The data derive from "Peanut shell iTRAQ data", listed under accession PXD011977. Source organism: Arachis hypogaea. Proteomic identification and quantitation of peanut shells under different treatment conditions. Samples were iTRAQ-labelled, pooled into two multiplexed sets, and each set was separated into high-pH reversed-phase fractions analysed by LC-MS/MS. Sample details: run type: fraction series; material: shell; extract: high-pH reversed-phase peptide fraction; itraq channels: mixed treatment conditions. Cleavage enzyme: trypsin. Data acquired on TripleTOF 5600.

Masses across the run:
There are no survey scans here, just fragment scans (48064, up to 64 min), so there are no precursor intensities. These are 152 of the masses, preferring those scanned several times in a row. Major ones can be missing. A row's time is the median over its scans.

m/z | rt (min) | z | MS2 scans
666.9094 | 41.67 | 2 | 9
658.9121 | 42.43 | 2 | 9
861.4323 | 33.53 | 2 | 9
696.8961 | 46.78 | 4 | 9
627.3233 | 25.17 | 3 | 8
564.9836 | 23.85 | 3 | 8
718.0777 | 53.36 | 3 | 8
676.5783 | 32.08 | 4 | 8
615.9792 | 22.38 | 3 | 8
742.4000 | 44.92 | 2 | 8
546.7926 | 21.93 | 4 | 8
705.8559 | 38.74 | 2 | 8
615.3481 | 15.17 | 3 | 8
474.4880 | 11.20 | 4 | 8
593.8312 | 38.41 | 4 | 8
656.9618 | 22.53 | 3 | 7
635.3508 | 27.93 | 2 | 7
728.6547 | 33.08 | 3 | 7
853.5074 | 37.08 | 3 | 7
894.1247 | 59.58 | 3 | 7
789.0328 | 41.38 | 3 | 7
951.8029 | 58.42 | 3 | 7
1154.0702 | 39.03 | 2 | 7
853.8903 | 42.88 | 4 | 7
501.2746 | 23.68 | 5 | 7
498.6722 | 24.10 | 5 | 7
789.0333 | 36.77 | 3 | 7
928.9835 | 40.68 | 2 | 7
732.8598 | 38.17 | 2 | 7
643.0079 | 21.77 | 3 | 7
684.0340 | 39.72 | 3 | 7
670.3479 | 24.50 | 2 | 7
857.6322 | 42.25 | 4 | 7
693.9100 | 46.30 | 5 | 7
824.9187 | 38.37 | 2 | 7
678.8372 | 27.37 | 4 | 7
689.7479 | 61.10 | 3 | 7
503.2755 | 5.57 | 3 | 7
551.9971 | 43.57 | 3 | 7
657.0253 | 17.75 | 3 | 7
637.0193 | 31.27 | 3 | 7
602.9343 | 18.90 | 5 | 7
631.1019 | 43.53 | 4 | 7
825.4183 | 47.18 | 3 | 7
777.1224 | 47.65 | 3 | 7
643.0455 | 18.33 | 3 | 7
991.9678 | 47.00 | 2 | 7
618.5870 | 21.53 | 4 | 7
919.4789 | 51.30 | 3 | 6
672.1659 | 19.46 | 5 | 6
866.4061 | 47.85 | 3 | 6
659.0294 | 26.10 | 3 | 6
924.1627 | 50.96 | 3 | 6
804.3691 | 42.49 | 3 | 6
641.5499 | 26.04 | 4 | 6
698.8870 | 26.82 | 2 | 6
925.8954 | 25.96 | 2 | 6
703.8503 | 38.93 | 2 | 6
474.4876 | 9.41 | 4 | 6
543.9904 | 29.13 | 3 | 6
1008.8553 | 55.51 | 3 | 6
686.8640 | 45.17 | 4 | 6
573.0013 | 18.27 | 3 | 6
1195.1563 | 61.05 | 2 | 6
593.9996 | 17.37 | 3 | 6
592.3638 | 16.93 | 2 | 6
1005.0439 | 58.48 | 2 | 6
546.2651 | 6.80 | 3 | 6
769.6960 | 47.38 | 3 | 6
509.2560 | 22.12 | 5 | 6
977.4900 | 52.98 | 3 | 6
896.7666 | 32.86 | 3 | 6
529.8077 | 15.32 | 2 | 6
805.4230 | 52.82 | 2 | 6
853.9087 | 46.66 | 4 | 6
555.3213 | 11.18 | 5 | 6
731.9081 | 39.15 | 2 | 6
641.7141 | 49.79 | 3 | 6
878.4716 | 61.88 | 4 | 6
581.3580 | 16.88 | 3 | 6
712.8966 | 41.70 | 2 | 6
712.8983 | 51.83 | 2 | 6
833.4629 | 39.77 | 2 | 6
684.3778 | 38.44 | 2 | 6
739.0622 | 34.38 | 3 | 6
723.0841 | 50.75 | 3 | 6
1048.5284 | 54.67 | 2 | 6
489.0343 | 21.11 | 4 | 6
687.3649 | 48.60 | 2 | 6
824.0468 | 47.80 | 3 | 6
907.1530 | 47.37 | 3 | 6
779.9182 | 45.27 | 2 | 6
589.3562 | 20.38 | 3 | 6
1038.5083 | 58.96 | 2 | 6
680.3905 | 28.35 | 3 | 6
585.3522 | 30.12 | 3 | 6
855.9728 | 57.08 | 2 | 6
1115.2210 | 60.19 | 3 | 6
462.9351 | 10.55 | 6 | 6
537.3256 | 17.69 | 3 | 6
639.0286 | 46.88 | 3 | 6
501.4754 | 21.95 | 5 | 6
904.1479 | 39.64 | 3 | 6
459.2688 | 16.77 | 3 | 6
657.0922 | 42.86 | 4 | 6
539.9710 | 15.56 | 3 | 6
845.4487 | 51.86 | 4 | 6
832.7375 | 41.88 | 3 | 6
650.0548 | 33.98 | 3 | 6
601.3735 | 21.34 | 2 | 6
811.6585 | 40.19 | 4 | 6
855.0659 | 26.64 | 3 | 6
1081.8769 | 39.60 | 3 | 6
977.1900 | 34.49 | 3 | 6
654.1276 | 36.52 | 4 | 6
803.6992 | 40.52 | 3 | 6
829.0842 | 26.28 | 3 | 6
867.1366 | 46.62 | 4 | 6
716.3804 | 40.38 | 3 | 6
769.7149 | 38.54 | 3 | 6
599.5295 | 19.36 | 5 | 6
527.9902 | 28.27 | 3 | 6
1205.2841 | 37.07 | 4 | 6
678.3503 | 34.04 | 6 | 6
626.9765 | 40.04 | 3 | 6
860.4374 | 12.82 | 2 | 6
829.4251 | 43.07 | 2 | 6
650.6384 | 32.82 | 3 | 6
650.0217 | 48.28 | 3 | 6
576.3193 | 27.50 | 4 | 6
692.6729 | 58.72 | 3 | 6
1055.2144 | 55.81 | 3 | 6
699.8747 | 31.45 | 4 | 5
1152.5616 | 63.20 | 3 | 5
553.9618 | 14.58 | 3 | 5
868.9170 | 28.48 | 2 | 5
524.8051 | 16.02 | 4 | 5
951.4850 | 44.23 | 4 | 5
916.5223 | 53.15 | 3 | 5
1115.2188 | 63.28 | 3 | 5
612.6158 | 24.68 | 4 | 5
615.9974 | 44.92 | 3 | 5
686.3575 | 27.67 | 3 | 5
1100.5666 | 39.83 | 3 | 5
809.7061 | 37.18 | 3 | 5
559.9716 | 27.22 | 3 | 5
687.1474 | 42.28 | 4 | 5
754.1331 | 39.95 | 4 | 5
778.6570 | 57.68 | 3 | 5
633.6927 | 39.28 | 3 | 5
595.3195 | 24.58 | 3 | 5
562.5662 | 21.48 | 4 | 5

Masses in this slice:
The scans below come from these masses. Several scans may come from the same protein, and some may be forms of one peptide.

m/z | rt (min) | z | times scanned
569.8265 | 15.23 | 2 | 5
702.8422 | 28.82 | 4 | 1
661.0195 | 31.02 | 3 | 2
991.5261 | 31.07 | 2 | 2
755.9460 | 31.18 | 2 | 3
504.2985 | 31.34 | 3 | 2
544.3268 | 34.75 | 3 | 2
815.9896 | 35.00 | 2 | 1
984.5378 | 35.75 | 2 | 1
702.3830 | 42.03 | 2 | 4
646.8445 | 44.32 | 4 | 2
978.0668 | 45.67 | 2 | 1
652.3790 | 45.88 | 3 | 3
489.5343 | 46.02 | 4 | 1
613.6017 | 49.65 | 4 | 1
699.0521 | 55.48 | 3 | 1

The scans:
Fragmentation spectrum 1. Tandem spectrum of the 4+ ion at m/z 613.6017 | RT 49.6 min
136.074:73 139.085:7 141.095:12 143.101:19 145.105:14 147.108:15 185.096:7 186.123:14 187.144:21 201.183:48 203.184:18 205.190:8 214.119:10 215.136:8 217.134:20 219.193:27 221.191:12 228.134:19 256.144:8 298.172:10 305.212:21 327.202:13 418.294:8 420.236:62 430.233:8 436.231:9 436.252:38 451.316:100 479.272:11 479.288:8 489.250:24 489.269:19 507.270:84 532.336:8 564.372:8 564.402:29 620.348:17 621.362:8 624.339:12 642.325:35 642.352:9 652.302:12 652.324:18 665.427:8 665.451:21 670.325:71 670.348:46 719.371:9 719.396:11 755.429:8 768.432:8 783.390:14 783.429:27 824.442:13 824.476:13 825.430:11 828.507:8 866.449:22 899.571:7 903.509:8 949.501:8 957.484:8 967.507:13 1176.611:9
Peptide call: (itraq8)-DSYITTLNVLQAYTLK(itraq8) [secure, 99%]
Peak assignments: y1 at 451.316, b2 at 507.270, imm(Y) at 136.074, b3 at 670.325, b1 at 420.236, y2 at 564.402, b4 at 783.429, b5-H2O at 866.449, internal IT-CO at 187.144, whole tag at 305.212, y3 at 665.451, internal LN at 228.134, b2-H2O at 489.269, b3-H2O at 652.324, internal NV-CO at 186.123, b6-H2O at 967.507, internal LNV at 327.202, a2 at 479.272, internal NV at 214.119, a3 at 642.352, y4 at 828.507, internal IT at 215.136

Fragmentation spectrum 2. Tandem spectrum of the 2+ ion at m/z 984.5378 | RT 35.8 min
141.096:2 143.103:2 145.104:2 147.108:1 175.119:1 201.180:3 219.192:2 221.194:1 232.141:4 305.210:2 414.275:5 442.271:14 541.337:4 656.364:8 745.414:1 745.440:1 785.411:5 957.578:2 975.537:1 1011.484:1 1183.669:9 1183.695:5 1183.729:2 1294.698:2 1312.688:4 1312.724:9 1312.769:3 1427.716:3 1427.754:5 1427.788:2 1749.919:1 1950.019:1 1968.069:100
Peptide call: (itraq8)-HVDEPELVSALLEGR [secure, 99%]
Peak assignments: p at 1968.069, b1 at 442.271, y11 at 1183.669, y12 at 1312.724, b3 at 656.364, y13 at 1427.754, a1 at 414.275, b4 at 785.411, b2 at 541.337, y2 at 232.141, y9 at 957.578, y12-H2O at 1294.698, y7 at 745.414, p-H2O^2+ at 975.537, y1 at 175.119

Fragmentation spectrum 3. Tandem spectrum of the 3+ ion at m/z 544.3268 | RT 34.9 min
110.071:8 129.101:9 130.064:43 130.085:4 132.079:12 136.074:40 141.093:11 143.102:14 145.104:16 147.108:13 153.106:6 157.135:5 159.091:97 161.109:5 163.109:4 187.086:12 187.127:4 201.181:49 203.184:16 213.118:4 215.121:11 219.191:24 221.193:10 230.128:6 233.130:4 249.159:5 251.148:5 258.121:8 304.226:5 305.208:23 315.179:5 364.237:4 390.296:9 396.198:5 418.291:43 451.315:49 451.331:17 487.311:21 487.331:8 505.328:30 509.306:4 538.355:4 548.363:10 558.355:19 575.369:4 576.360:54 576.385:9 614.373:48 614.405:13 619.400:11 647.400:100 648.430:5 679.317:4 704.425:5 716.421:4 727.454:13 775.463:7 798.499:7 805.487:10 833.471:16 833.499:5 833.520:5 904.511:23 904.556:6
Peptide call: (itraq8)-LSAAWALYK(itraq8) [secure, 99%]
Peak assignments: b4 at 647.400, imm(W) at 159.091, b3 at 576.360, y1 at 451.315, y2 at 614.373, b1 at 418.291, imm(Y) at 136.074, b2 at 505.328, b6 at 904.511, whole tag at 305.208, b2-H2O at 487.311, b3-H2O at 558.355, b5 at 833.471, y3 at 727.454, a4 at 619.400, a3 at 548.363, a1 at 390.296, internal AW at 258.121, y4 at 798.499, internal AW-CO at 230.128, y3^2+ at 364.237

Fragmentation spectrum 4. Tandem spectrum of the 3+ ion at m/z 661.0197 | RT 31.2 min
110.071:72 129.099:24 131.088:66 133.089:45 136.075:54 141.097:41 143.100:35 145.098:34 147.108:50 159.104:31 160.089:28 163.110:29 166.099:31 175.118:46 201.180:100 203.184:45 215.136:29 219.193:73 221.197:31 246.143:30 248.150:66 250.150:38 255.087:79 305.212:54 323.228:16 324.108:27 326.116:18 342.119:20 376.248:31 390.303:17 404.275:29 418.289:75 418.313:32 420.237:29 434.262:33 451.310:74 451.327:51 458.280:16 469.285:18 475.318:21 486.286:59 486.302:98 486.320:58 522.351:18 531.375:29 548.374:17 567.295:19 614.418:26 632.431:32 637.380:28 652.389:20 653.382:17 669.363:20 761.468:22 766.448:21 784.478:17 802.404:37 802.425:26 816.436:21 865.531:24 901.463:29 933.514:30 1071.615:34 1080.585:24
Peptide call: (itraq8)-ILTEN(deam)GFVSNDPTLR [probable, 95%]
Peak assignments: y4 at 486.302, b1 at 418.289, whole tag at 305.212, y1 at 175.118, y7 at 802.404, b3 at 632.431, b6 at 933.514, y8 at 901.463, b2 at 531.375, b3-H2O at 614.418, b7 at 1080.585, b4 at 761.468, a1 at 390.303

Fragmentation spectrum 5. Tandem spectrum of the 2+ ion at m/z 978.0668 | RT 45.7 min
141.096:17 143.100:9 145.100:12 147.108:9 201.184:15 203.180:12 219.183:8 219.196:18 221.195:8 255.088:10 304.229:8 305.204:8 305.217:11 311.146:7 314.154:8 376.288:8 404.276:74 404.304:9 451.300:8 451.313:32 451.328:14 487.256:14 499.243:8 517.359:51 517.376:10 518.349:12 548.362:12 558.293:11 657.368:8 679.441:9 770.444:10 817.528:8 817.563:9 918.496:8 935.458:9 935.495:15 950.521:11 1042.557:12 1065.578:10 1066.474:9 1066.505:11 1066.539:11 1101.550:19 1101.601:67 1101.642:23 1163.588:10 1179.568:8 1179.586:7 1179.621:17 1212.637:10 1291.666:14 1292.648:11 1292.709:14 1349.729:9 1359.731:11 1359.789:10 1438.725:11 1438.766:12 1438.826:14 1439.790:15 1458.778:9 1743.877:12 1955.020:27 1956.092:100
Peptide call: (itraq8)-VLPYLEQELDK(itraq8) [secure, 99%]
Peak assignments: b1 at 404.276, b2 at 517.359, y1 at 451.313, y9 at 1438.766, y6 at 1065.578, y3 at 679.441, a1 at 376.288, y5-H2O at 918.496

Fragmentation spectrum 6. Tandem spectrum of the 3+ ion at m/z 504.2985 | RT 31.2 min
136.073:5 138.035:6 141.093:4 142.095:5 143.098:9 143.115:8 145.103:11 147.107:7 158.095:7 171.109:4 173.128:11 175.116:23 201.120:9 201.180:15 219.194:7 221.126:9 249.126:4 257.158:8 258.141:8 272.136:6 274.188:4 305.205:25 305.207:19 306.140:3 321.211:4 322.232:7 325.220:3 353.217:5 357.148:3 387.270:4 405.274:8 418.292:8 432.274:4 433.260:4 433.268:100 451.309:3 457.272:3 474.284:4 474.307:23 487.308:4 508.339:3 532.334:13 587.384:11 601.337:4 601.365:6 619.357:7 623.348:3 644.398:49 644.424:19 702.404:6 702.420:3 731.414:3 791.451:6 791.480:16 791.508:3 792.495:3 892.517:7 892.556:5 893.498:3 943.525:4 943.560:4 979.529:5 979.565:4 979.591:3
Peptide call: (itraq8)-QVSTFGLSLVR [secure, 99%]
Peak assignments: b1 at 433.268, y6 at 644.398, y4 at 474.307, y1 at 175.116, y7 at 791.480, b2 at 532.334, internal LS-CO at 173.128, y5 at 587.384, internal LS at 201.120, internal GLS at 258.141, a1 at 405.274, y2-NH3 at 257.158, b3 at 619.357, y1-NH3 at 158.095, y8 at 892.517, b4-H2O at 702.404, b3-H2O at 601.365, y2 at 274.188, y3 at 387.270, y9 at 979.565, y4-NH3 at 457.272

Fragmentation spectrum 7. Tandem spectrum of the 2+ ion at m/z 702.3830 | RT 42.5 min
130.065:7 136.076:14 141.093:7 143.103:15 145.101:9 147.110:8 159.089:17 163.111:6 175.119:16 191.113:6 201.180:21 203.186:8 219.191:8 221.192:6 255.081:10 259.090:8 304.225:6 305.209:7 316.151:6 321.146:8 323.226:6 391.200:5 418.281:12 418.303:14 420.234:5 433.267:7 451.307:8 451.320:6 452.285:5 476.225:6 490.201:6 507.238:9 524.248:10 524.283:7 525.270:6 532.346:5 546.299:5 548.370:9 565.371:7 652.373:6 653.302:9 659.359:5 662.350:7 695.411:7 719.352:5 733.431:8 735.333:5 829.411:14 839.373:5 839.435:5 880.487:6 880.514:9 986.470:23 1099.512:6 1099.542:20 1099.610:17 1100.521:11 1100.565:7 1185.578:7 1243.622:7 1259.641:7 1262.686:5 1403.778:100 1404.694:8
Peptide call: (itraq8)-LFSVEWYR [probable, 85%] / (itraq8)-LFSIDWYR [outside chance, 10%]
More than one sequence is compatible with the scan.
Peak assignments, assuming the first: y7 at 986.470, imm(W) at 159.089, y1 at 175.119, imm(Y) at 136.076, b1 at 418.303, y4 at 653.302, b5 at 880.514, y3-NH3 at 507.238, b2 at 565.371, y5-NH3 at 735.333

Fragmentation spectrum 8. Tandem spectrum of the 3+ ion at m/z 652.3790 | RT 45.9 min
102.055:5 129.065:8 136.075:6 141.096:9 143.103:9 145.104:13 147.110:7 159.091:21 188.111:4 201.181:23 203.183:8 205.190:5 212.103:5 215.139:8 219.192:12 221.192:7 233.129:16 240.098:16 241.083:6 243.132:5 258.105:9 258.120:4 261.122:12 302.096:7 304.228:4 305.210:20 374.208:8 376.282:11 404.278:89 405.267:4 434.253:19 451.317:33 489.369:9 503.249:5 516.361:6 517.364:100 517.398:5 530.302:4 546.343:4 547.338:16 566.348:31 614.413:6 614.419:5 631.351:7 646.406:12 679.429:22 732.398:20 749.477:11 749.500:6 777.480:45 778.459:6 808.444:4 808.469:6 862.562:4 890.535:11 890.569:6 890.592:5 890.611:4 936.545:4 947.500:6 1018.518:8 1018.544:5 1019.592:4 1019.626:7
Same neutral mass as scan 5, in a different charge state and at about the same time. Recurring here: that scan's b1, b2, y1 and y3.
Peptide call: (itraq8)-VLPYLEQELDK(itraq8) [secure, 99%]
Peak assignments: b2 at 517.364, b1 at 404.278, b4 at 777.480, y1 at 451.317, y2 at 566.348, y3 at 679.429, whole tag at 305.210, internal PY-CO at 233.129, internal PY at 261.122, a1 at 376.282, a2 at 489.369, internal LPY at 374.208, internal LE-CO at 215.139, y4 at 808.469, imm(Y) at 136.075, b5 at 890.569, internal PYLE at 503.249, b3 at 614.419, imm(E) at 102.055, internal LE at 243.132, b6 at 1019.592

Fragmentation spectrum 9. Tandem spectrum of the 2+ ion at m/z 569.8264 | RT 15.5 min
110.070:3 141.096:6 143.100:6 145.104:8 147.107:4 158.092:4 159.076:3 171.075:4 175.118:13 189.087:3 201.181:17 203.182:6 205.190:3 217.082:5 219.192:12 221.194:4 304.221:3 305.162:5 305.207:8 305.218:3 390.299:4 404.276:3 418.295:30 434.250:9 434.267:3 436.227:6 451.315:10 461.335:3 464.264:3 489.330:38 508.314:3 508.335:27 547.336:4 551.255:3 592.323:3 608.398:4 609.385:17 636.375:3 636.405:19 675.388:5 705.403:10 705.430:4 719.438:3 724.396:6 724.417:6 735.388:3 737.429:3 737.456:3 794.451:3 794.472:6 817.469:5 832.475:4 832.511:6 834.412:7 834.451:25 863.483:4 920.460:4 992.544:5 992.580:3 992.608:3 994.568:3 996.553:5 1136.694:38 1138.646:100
Peptide call: (itraq8)-EIQAAFR [probable, 90%]
Peak assignments: p at 1138.646, y1 at 175.118, y6 at 705.403, b1 at 434.250, y2-NH3 at 305.162, b3 at 675.388, b5 at 817.469, b2 at 547.336, y1-NH3 at 158.092, y5 at 592.323, y4 at 464.264

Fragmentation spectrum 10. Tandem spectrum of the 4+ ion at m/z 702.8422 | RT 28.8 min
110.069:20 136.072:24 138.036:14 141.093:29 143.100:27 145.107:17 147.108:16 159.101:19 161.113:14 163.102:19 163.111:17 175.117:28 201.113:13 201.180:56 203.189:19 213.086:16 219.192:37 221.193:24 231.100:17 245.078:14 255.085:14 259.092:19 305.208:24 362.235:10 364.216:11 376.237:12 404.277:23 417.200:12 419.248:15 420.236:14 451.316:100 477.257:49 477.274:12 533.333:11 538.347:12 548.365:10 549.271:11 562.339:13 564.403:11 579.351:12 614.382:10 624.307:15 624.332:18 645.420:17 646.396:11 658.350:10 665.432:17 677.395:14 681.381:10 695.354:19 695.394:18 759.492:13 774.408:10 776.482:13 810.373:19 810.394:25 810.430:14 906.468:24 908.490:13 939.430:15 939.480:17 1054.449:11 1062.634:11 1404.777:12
Peptide call: (itraq8)-GDFADEN(deam)NATTESDIEETLK(itraq8) [favoured, 70%] / (itraq8)-GDFADENN(deam)ATTESDIEETLK(itraq8) [outside chance, 10%] / (itraq8)-GDFADENNATTESDIEETLK(itraq8) isolated at M+1 [outside chance, 5%]
Deamidation and a 13C precursor both add about 1 Da.
Peak assignments, assuming the first: y1 at 451.316, b2 at 477.257, b5 at 810.394, whole tag at 305.208, b4 at 695.354, b3 at 624.332, b6 at 939.430, y4-H2O at 776.482, y2 at 564.403, b7 at 1054.449, b1 at 362.235

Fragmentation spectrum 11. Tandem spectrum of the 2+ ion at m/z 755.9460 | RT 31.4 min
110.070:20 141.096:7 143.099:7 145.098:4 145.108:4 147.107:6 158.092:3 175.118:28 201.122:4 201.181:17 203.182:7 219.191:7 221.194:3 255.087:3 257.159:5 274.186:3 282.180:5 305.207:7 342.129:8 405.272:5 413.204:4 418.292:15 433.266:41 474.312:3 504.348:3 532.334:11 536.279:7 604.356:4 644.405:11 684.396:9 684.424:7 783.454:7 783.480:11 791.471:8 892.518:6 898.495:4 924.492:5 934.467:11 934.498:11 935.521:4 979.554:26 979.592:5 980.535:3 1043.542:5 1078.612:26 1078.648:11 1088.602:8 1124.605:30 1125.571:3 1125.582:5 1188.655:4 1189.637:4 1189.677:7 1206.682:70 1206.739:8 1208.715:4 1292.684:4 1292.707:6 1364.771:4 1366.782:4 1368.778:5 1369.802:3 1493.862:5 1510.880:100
The same neutral mass as scan 6, at another charge and at about the same time. Recurring here: that scan's b1, b2, y1, y2, y6, y7, y8 and y9.
Peptide call: (itraq8)-QVSTFGLSLVR [secure, 99%]
Peak assignments: p at 1510.880, b1 at 433.266, b8 at 1124.605, y1 at 175.118, y10 at 1078.612, y9 at 979.554, y6 at 644.405, b2 at 532.334, y7 at 791.471, y8 at 892.518, a1 at 405.272, y2-NH3 at 257.159, b6 at 924.492, a2 at 504.348, y1-NH3 at 158.092, y2 at 274.186

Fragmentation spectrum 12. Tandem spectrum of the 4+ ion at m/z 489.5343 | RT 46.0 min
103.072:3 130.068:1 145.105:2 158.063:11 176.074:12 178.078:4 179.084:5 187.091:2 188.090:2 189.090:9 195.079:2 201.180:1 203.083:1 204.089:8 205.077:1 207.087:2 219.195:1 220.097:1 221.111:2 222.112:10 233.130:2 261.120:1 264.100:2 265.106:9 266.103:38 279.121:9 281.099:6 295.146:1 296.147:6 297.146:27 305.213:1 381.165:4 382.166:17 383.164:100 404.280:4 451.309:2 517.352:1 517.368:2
Peptide call: (itraq8)-VLPYLEQELDK(itraq8) [uncertain, 60%]
Peak assignments: b1 at 404.280, b2 at 517.368, whole tag at 305.213

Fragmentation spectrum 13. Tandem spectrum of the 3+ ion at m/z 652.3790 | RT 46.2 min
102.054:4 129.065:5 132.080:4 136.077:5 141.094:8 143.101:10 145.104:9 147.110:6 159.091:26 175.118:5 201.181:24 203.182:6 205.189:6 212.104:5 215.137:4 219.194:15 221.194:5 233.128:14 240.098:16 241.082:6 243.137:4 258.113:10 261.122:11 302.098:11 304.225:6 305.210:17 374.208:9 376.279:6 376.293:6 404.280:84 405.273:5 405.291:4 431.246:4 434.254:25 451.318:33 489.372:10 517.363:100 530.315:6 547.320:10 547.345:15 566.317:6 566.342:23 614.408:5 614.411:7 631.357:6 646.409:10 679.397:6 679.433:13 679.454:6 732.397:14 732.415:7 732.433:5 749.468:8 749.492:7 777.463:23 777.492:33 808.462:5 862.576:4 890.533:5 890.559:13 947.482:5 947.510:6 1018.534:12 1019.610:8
The same precursor as scan 8 and at about the same time. Recurring here: that scan's b3, b4, b5, b6, y1, y2, y3 and y4.
Peptide call: (itraq8)-VLPYLEQELDK(itraq8) [secure, 99%]
Peak assignments: b2 at 517.363, b1 at 404.280, y1 at 451.318, b4 at 777.492, y2 at 566.342, whole tag at 305.210, internal PY-CO at 233.128, y3 at 679.433, b5 at 890.559, internal PY at 261.122, a2 at 489.372, internal LPY at 374.208, b6 at 1019.610, b3 at 614.411, a1 at 376.293, imm(Y) at 136.077, y4 at 808.462, imm(E) at 102.054

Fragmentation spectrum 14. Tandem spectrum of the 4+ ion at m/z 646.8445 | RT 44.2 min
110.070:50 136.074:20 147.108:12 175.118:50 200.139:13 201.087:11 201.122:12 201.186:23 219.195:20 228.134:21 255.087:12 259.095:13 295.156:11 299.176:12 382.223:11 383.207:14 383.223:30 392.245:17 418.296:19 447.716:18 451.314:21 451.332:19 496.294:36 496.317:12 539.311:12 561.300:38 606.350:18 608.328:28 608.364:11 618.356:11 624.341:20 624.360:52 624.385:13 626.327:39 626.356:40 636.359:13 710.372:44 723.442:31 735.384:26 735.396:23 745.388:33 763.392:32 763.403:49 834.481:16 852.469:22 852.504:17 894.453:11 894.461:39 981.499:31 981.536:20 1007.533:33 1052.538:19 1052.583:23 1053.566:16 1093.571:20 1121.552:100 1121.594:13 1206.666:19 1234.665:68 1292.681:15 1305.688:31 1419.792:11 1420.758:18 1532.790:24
Peptide call: (itraq8)-SFSHMLNLANLAEEVQIAHR [secure, 99%]
Peak assignments: b7 at 1121.552, b8 at 1234.665, y5 at 624.360, imm(H) at 110.070, y1 at 175.118, b4 at 763.403, b10^2+ at 710.372, b3 at 626.356, b7^2+ at 561.300, y4 at 496.294, b4-H2O at 745.388, b6 at 1007.533, y8 at 981.499, b9 at 1305.688, b3-H2O at 608.328, b11 at 1532.790, y7 at 852.469, internal LN at 228.134, a7 at 1093.571, a8 at 1206.666, y9 at 1052.538, b1 at 392.245, p^2+ at 1292.681, internal LN-CO at 200.139, b2 at 539.311, b5 at 894.453, internal AE at 201.087, y2-NH3 at 295.156

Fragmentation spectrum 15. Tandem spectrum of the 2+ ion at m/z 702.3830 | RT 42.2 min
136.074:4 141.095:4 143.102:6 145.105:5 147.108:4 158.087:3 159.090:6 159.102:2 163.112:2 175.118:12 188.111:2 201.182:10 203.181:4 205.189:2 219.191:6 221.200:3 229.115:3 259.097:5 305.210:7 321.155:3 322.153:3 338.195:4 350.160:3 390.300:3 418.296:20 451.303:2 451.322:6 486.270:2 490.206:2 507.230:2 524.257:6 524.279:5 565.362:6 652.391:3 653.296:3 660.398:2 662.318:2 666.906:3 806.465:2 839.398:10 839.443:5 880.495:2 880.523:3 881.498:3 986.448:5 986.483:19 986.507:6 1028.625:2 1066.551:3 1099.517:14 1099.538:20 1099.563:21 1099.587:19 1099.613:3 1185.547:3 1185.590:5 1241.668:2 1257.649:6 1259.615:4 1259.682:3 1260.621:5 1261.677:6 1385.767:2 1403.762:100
Same precursor as scan 7 and at about the same time. Shared peaks include scan 7's b1, b2, b5, y1, y4 and y7.
Peptide call: (itraq8)-LFSVEWYR [probable, 90%] / (itraq8)-LFSIDWYR [outside chance, 5%]
More than one sequence is compatible with the scan.
Peak assignments, assuming the first: b1 at 418.296, y7 at 986.483, y1 at 175.118, y6 at 839.398, whole tag at 305.210, y3 at 524.257, b2 at 565.362, imm(W) at 159.090, imm(Y) at 136.074, y2-NH3 at 321.155, b3 at 652.391, a1 at 390.300, y4 at 653.296, b5 at 880.495, y3-NH3 at 507.230

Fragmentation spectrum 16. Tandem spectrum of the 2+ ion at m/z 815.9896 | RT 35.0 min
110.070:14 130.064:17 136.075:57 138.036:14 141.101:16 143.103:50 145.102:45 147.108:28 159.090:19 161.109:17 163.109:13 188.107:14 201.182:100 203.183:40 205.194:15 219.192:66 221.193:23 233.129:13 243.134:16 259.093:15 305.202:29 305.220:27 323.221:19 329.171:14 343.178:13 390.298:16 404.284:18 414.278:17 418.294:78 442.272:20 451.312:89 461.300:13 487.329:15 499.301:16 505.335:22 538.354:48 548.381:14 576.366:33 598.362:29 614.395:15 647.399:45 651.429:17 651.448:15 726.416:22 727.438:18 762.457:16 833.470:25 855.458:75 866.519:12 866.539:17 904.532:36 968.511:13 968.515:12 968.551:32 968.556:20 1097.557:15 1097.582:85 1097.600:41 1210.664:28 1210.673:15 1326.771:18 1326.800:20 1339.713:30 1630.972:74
The same neutral mass as scan 3, in a different charge state and at about the same time. Recurring here: scan 3's b1, b2, b3, b4, b5, b6 and y1.
Peptide call: (itraq8)-LSAAWALYK(itraq8) [secure, 99%]
Peak assignments: y1 at 451.312, b1 at 418.294, p at 1630.972, imm(Y) at 136.075, b4 at 647.399, b6 at 904.532, b3 at 576.366, b5 at 833.470, b2 at 505.335, imm(W) at 159.090, a1 at 390.298, a3 at 548.381

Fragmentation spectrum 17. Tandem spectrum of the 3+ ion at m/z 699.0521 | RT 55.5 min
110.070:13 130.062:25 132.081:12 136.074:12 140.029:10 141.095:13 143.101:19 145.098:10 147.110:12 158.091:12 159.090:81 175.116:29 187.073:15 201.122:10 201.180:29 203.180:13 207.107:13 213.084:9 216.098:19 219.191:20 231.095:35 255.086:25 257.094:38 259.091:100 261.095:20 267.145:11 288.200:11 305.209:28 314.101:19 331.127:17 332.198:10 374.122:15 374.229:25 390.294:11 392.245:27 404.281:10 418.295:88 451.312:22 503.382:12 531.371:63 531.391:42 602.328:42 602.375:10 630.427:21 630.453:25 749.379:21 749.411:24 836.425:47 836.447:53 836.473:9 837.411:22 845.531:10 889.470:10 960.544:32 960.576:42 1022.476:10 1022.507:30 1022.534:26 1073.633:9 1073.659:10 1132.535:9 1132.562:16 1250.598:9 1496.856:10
Peptide call: (itraq8)-LLVSQDLWSFGEQLR [secure, 99%]
Peak assignments: b1 at 418.295, imm(W) at 159.090, b2 at 531.371, y7 at 836.425, y5 at 602.328, b6 at 960.576, y8 at 1022.507, y1 at 175.116, whole tag at 305.209, b3 at 630.453, internal SQD at 331.127, y1-NH3 at 158.091, a2 at 503.382, y2 at 288.200, b7 at 1073.659, b5 at 845.531, y10 at 1250.598

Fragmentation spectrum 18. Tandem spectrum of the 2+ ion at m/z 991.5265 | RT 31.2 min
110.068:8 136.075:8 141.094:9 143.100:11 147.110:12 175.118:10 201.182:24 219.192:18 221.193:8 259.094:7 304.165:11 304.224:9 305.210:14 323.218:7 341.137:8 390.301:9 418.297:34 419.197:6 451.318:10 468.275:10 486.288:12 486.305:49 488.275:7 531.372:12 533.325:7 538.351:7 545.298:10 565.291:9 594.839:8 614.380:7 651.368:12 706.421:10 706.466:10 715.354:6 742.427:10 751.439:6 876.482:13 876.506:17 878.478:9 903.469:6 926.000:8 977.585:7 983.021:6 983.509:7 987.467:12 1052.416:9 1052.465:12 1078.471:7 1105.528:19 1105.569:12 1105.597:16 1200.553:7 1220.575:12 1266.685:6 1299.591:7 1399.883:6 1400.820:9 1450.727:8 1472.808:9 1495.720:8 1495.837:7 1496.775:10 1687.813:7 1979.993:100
Peptide call: (itraq8)-ILTEN(deam)GFVSNDPTLR isolated at M+1 [uncertain, 55%]
Peak assignments: y4 at 486.305, b1 at 418.297, b5 at 876.506, b2 at 531.372, y10 at 1105.569, y11 at 1220.575, internal GFV at 304.165, y1 at 175.118, a1 at 390.301, b9 at 1266.685

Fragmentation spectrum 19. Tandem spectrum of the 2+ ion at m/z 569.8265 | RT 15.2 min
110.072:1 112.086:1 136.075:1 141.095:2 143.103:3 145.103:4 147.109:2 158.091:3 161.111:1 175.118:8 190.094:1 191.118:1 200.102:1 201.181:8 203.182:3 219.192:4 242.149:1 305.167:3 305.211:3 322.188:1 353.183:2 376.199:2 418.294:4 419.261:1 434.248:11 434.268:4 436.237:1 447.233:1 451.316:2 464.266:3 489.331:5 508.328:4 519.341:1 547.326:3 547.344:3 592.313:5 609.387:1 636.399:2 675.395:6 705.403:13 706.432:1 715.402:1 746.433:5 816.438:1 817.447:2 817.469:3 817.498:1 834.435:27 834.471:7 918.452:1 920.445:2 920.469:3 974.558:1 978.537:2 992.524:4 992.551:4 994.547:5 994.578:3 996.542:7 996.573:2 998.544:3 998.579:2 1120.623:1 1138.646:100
The same precursor as scan 9 and at about the same time. Shared peaks include that scan's b1, b2, b3, b5, y1, y4, y5 and y6.
Peptide call: (itraq8)-EIQAAFR [secure, 99%]
Peak assignments: p at 1138.646, y6 at 705.403, b1 at 434.248, y1 at 175.118, b3 at 675.395, y5 at 592.313, b4 at 746.433, b5 at 817.469, y4 at 464.266, y1-NH3 at 158.091, b2 at 547.344, y2-NH3 at 305.167, whole tag at 305.211, y3-NH3 at 376.199, y2 at 322.188, a2 at 519.341, y4-NH3 at 447.233, imm(R-NH3) at 112.086

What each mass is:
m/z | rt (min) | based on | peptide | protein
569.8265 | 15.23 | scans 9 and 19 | (itraq8)-EIQAAFR | PEPC3
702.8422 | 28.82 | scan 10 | (itraq8)-GDFADEN(deam)NATTESDIEETLK(itraq8) (uncertain) | a variant or close relative of PEPC3
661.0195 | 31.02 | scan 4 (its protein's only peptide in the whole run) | (itraq8)-ILTEN(deam)GFVSNDPTLR | polyribonucleotide nucleotidyltransferase (A0A445CS80) (rests on one peptide)
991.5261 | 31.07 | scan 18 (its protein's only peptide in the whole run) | (itraq8)-ILTEN(deam)GFVSNDPTLR isolated at M+1 (uncertain) | polyribonucleotide nucleotidyltransferase (A0A445CS80), if the peptide is right (rests on one peptide)
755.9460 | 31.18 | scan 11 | (itraq8)-QVSTFGLSLVR | PEPC3
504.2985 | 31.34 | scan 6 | (itraq8)-QVSTFGLSLVR | PEPC3
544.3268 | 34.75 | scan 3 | (itraq8)-LSAAWALYK(itraq8) | PEPC3
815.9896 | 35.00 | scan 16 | (itraq8)-LSAAWALYK(itraq8) | PEPC3
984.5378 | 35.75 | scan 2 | (itraq8)-HVDEPELVSALLEGR | glyoxylate reductase (NADP(+)) (A0A444XCB6)
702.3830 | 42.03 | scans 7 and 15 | (itraq8)-LFSVEWYR | a variant or close relative of PEPC3
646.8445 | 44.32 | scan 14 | (itraq8)-SFSHMLNLANLAEEVQIAHR | a variant or close relative of PEPC3
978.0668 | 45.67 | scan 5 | (itraq8)-VLPYLEQELDK(itraq8) | glyoxylate reductase (NADP(+)) (A0A444XCB6)
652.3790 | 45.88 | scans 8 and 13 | (itraq8)-VLPYLEQELDK(itraq8) | glyoxylate reductase (NADP(+)) (A0A444XCB6)
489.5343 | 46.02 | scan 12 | (itraq8)-VLPYLEQELDK(itraq8) (uncertain) | glyoxylate reductase (NADP(+)) (A0A444XCB6), if the peptide is right
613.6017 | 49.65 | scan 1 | (itraq8)-DSYITTLNVLQAYTLK(itraq8) | PEPC3
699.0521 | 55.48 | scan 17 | (itraq8)-LLVSQDLWSFGEQLR | a variant or close relative of PEPC3

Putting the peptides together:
- Scans 1, 3, 6, 7, 9, 10, 11, 14, 15, 16, 17 and 19: 8 peptides of phosphoenolpyruvate carboxylase (PEPC3, C9W979) or of its close relatives.
- Scans 2, 5, 8 and 13: 2 peptides of glyoxylate reductase (NADP(+)) (Ahy_B09g094879, A0A444XCB6). These scans cover residues 12-22 and 235-249 of its 313 residues. Scan 12 may belong here too.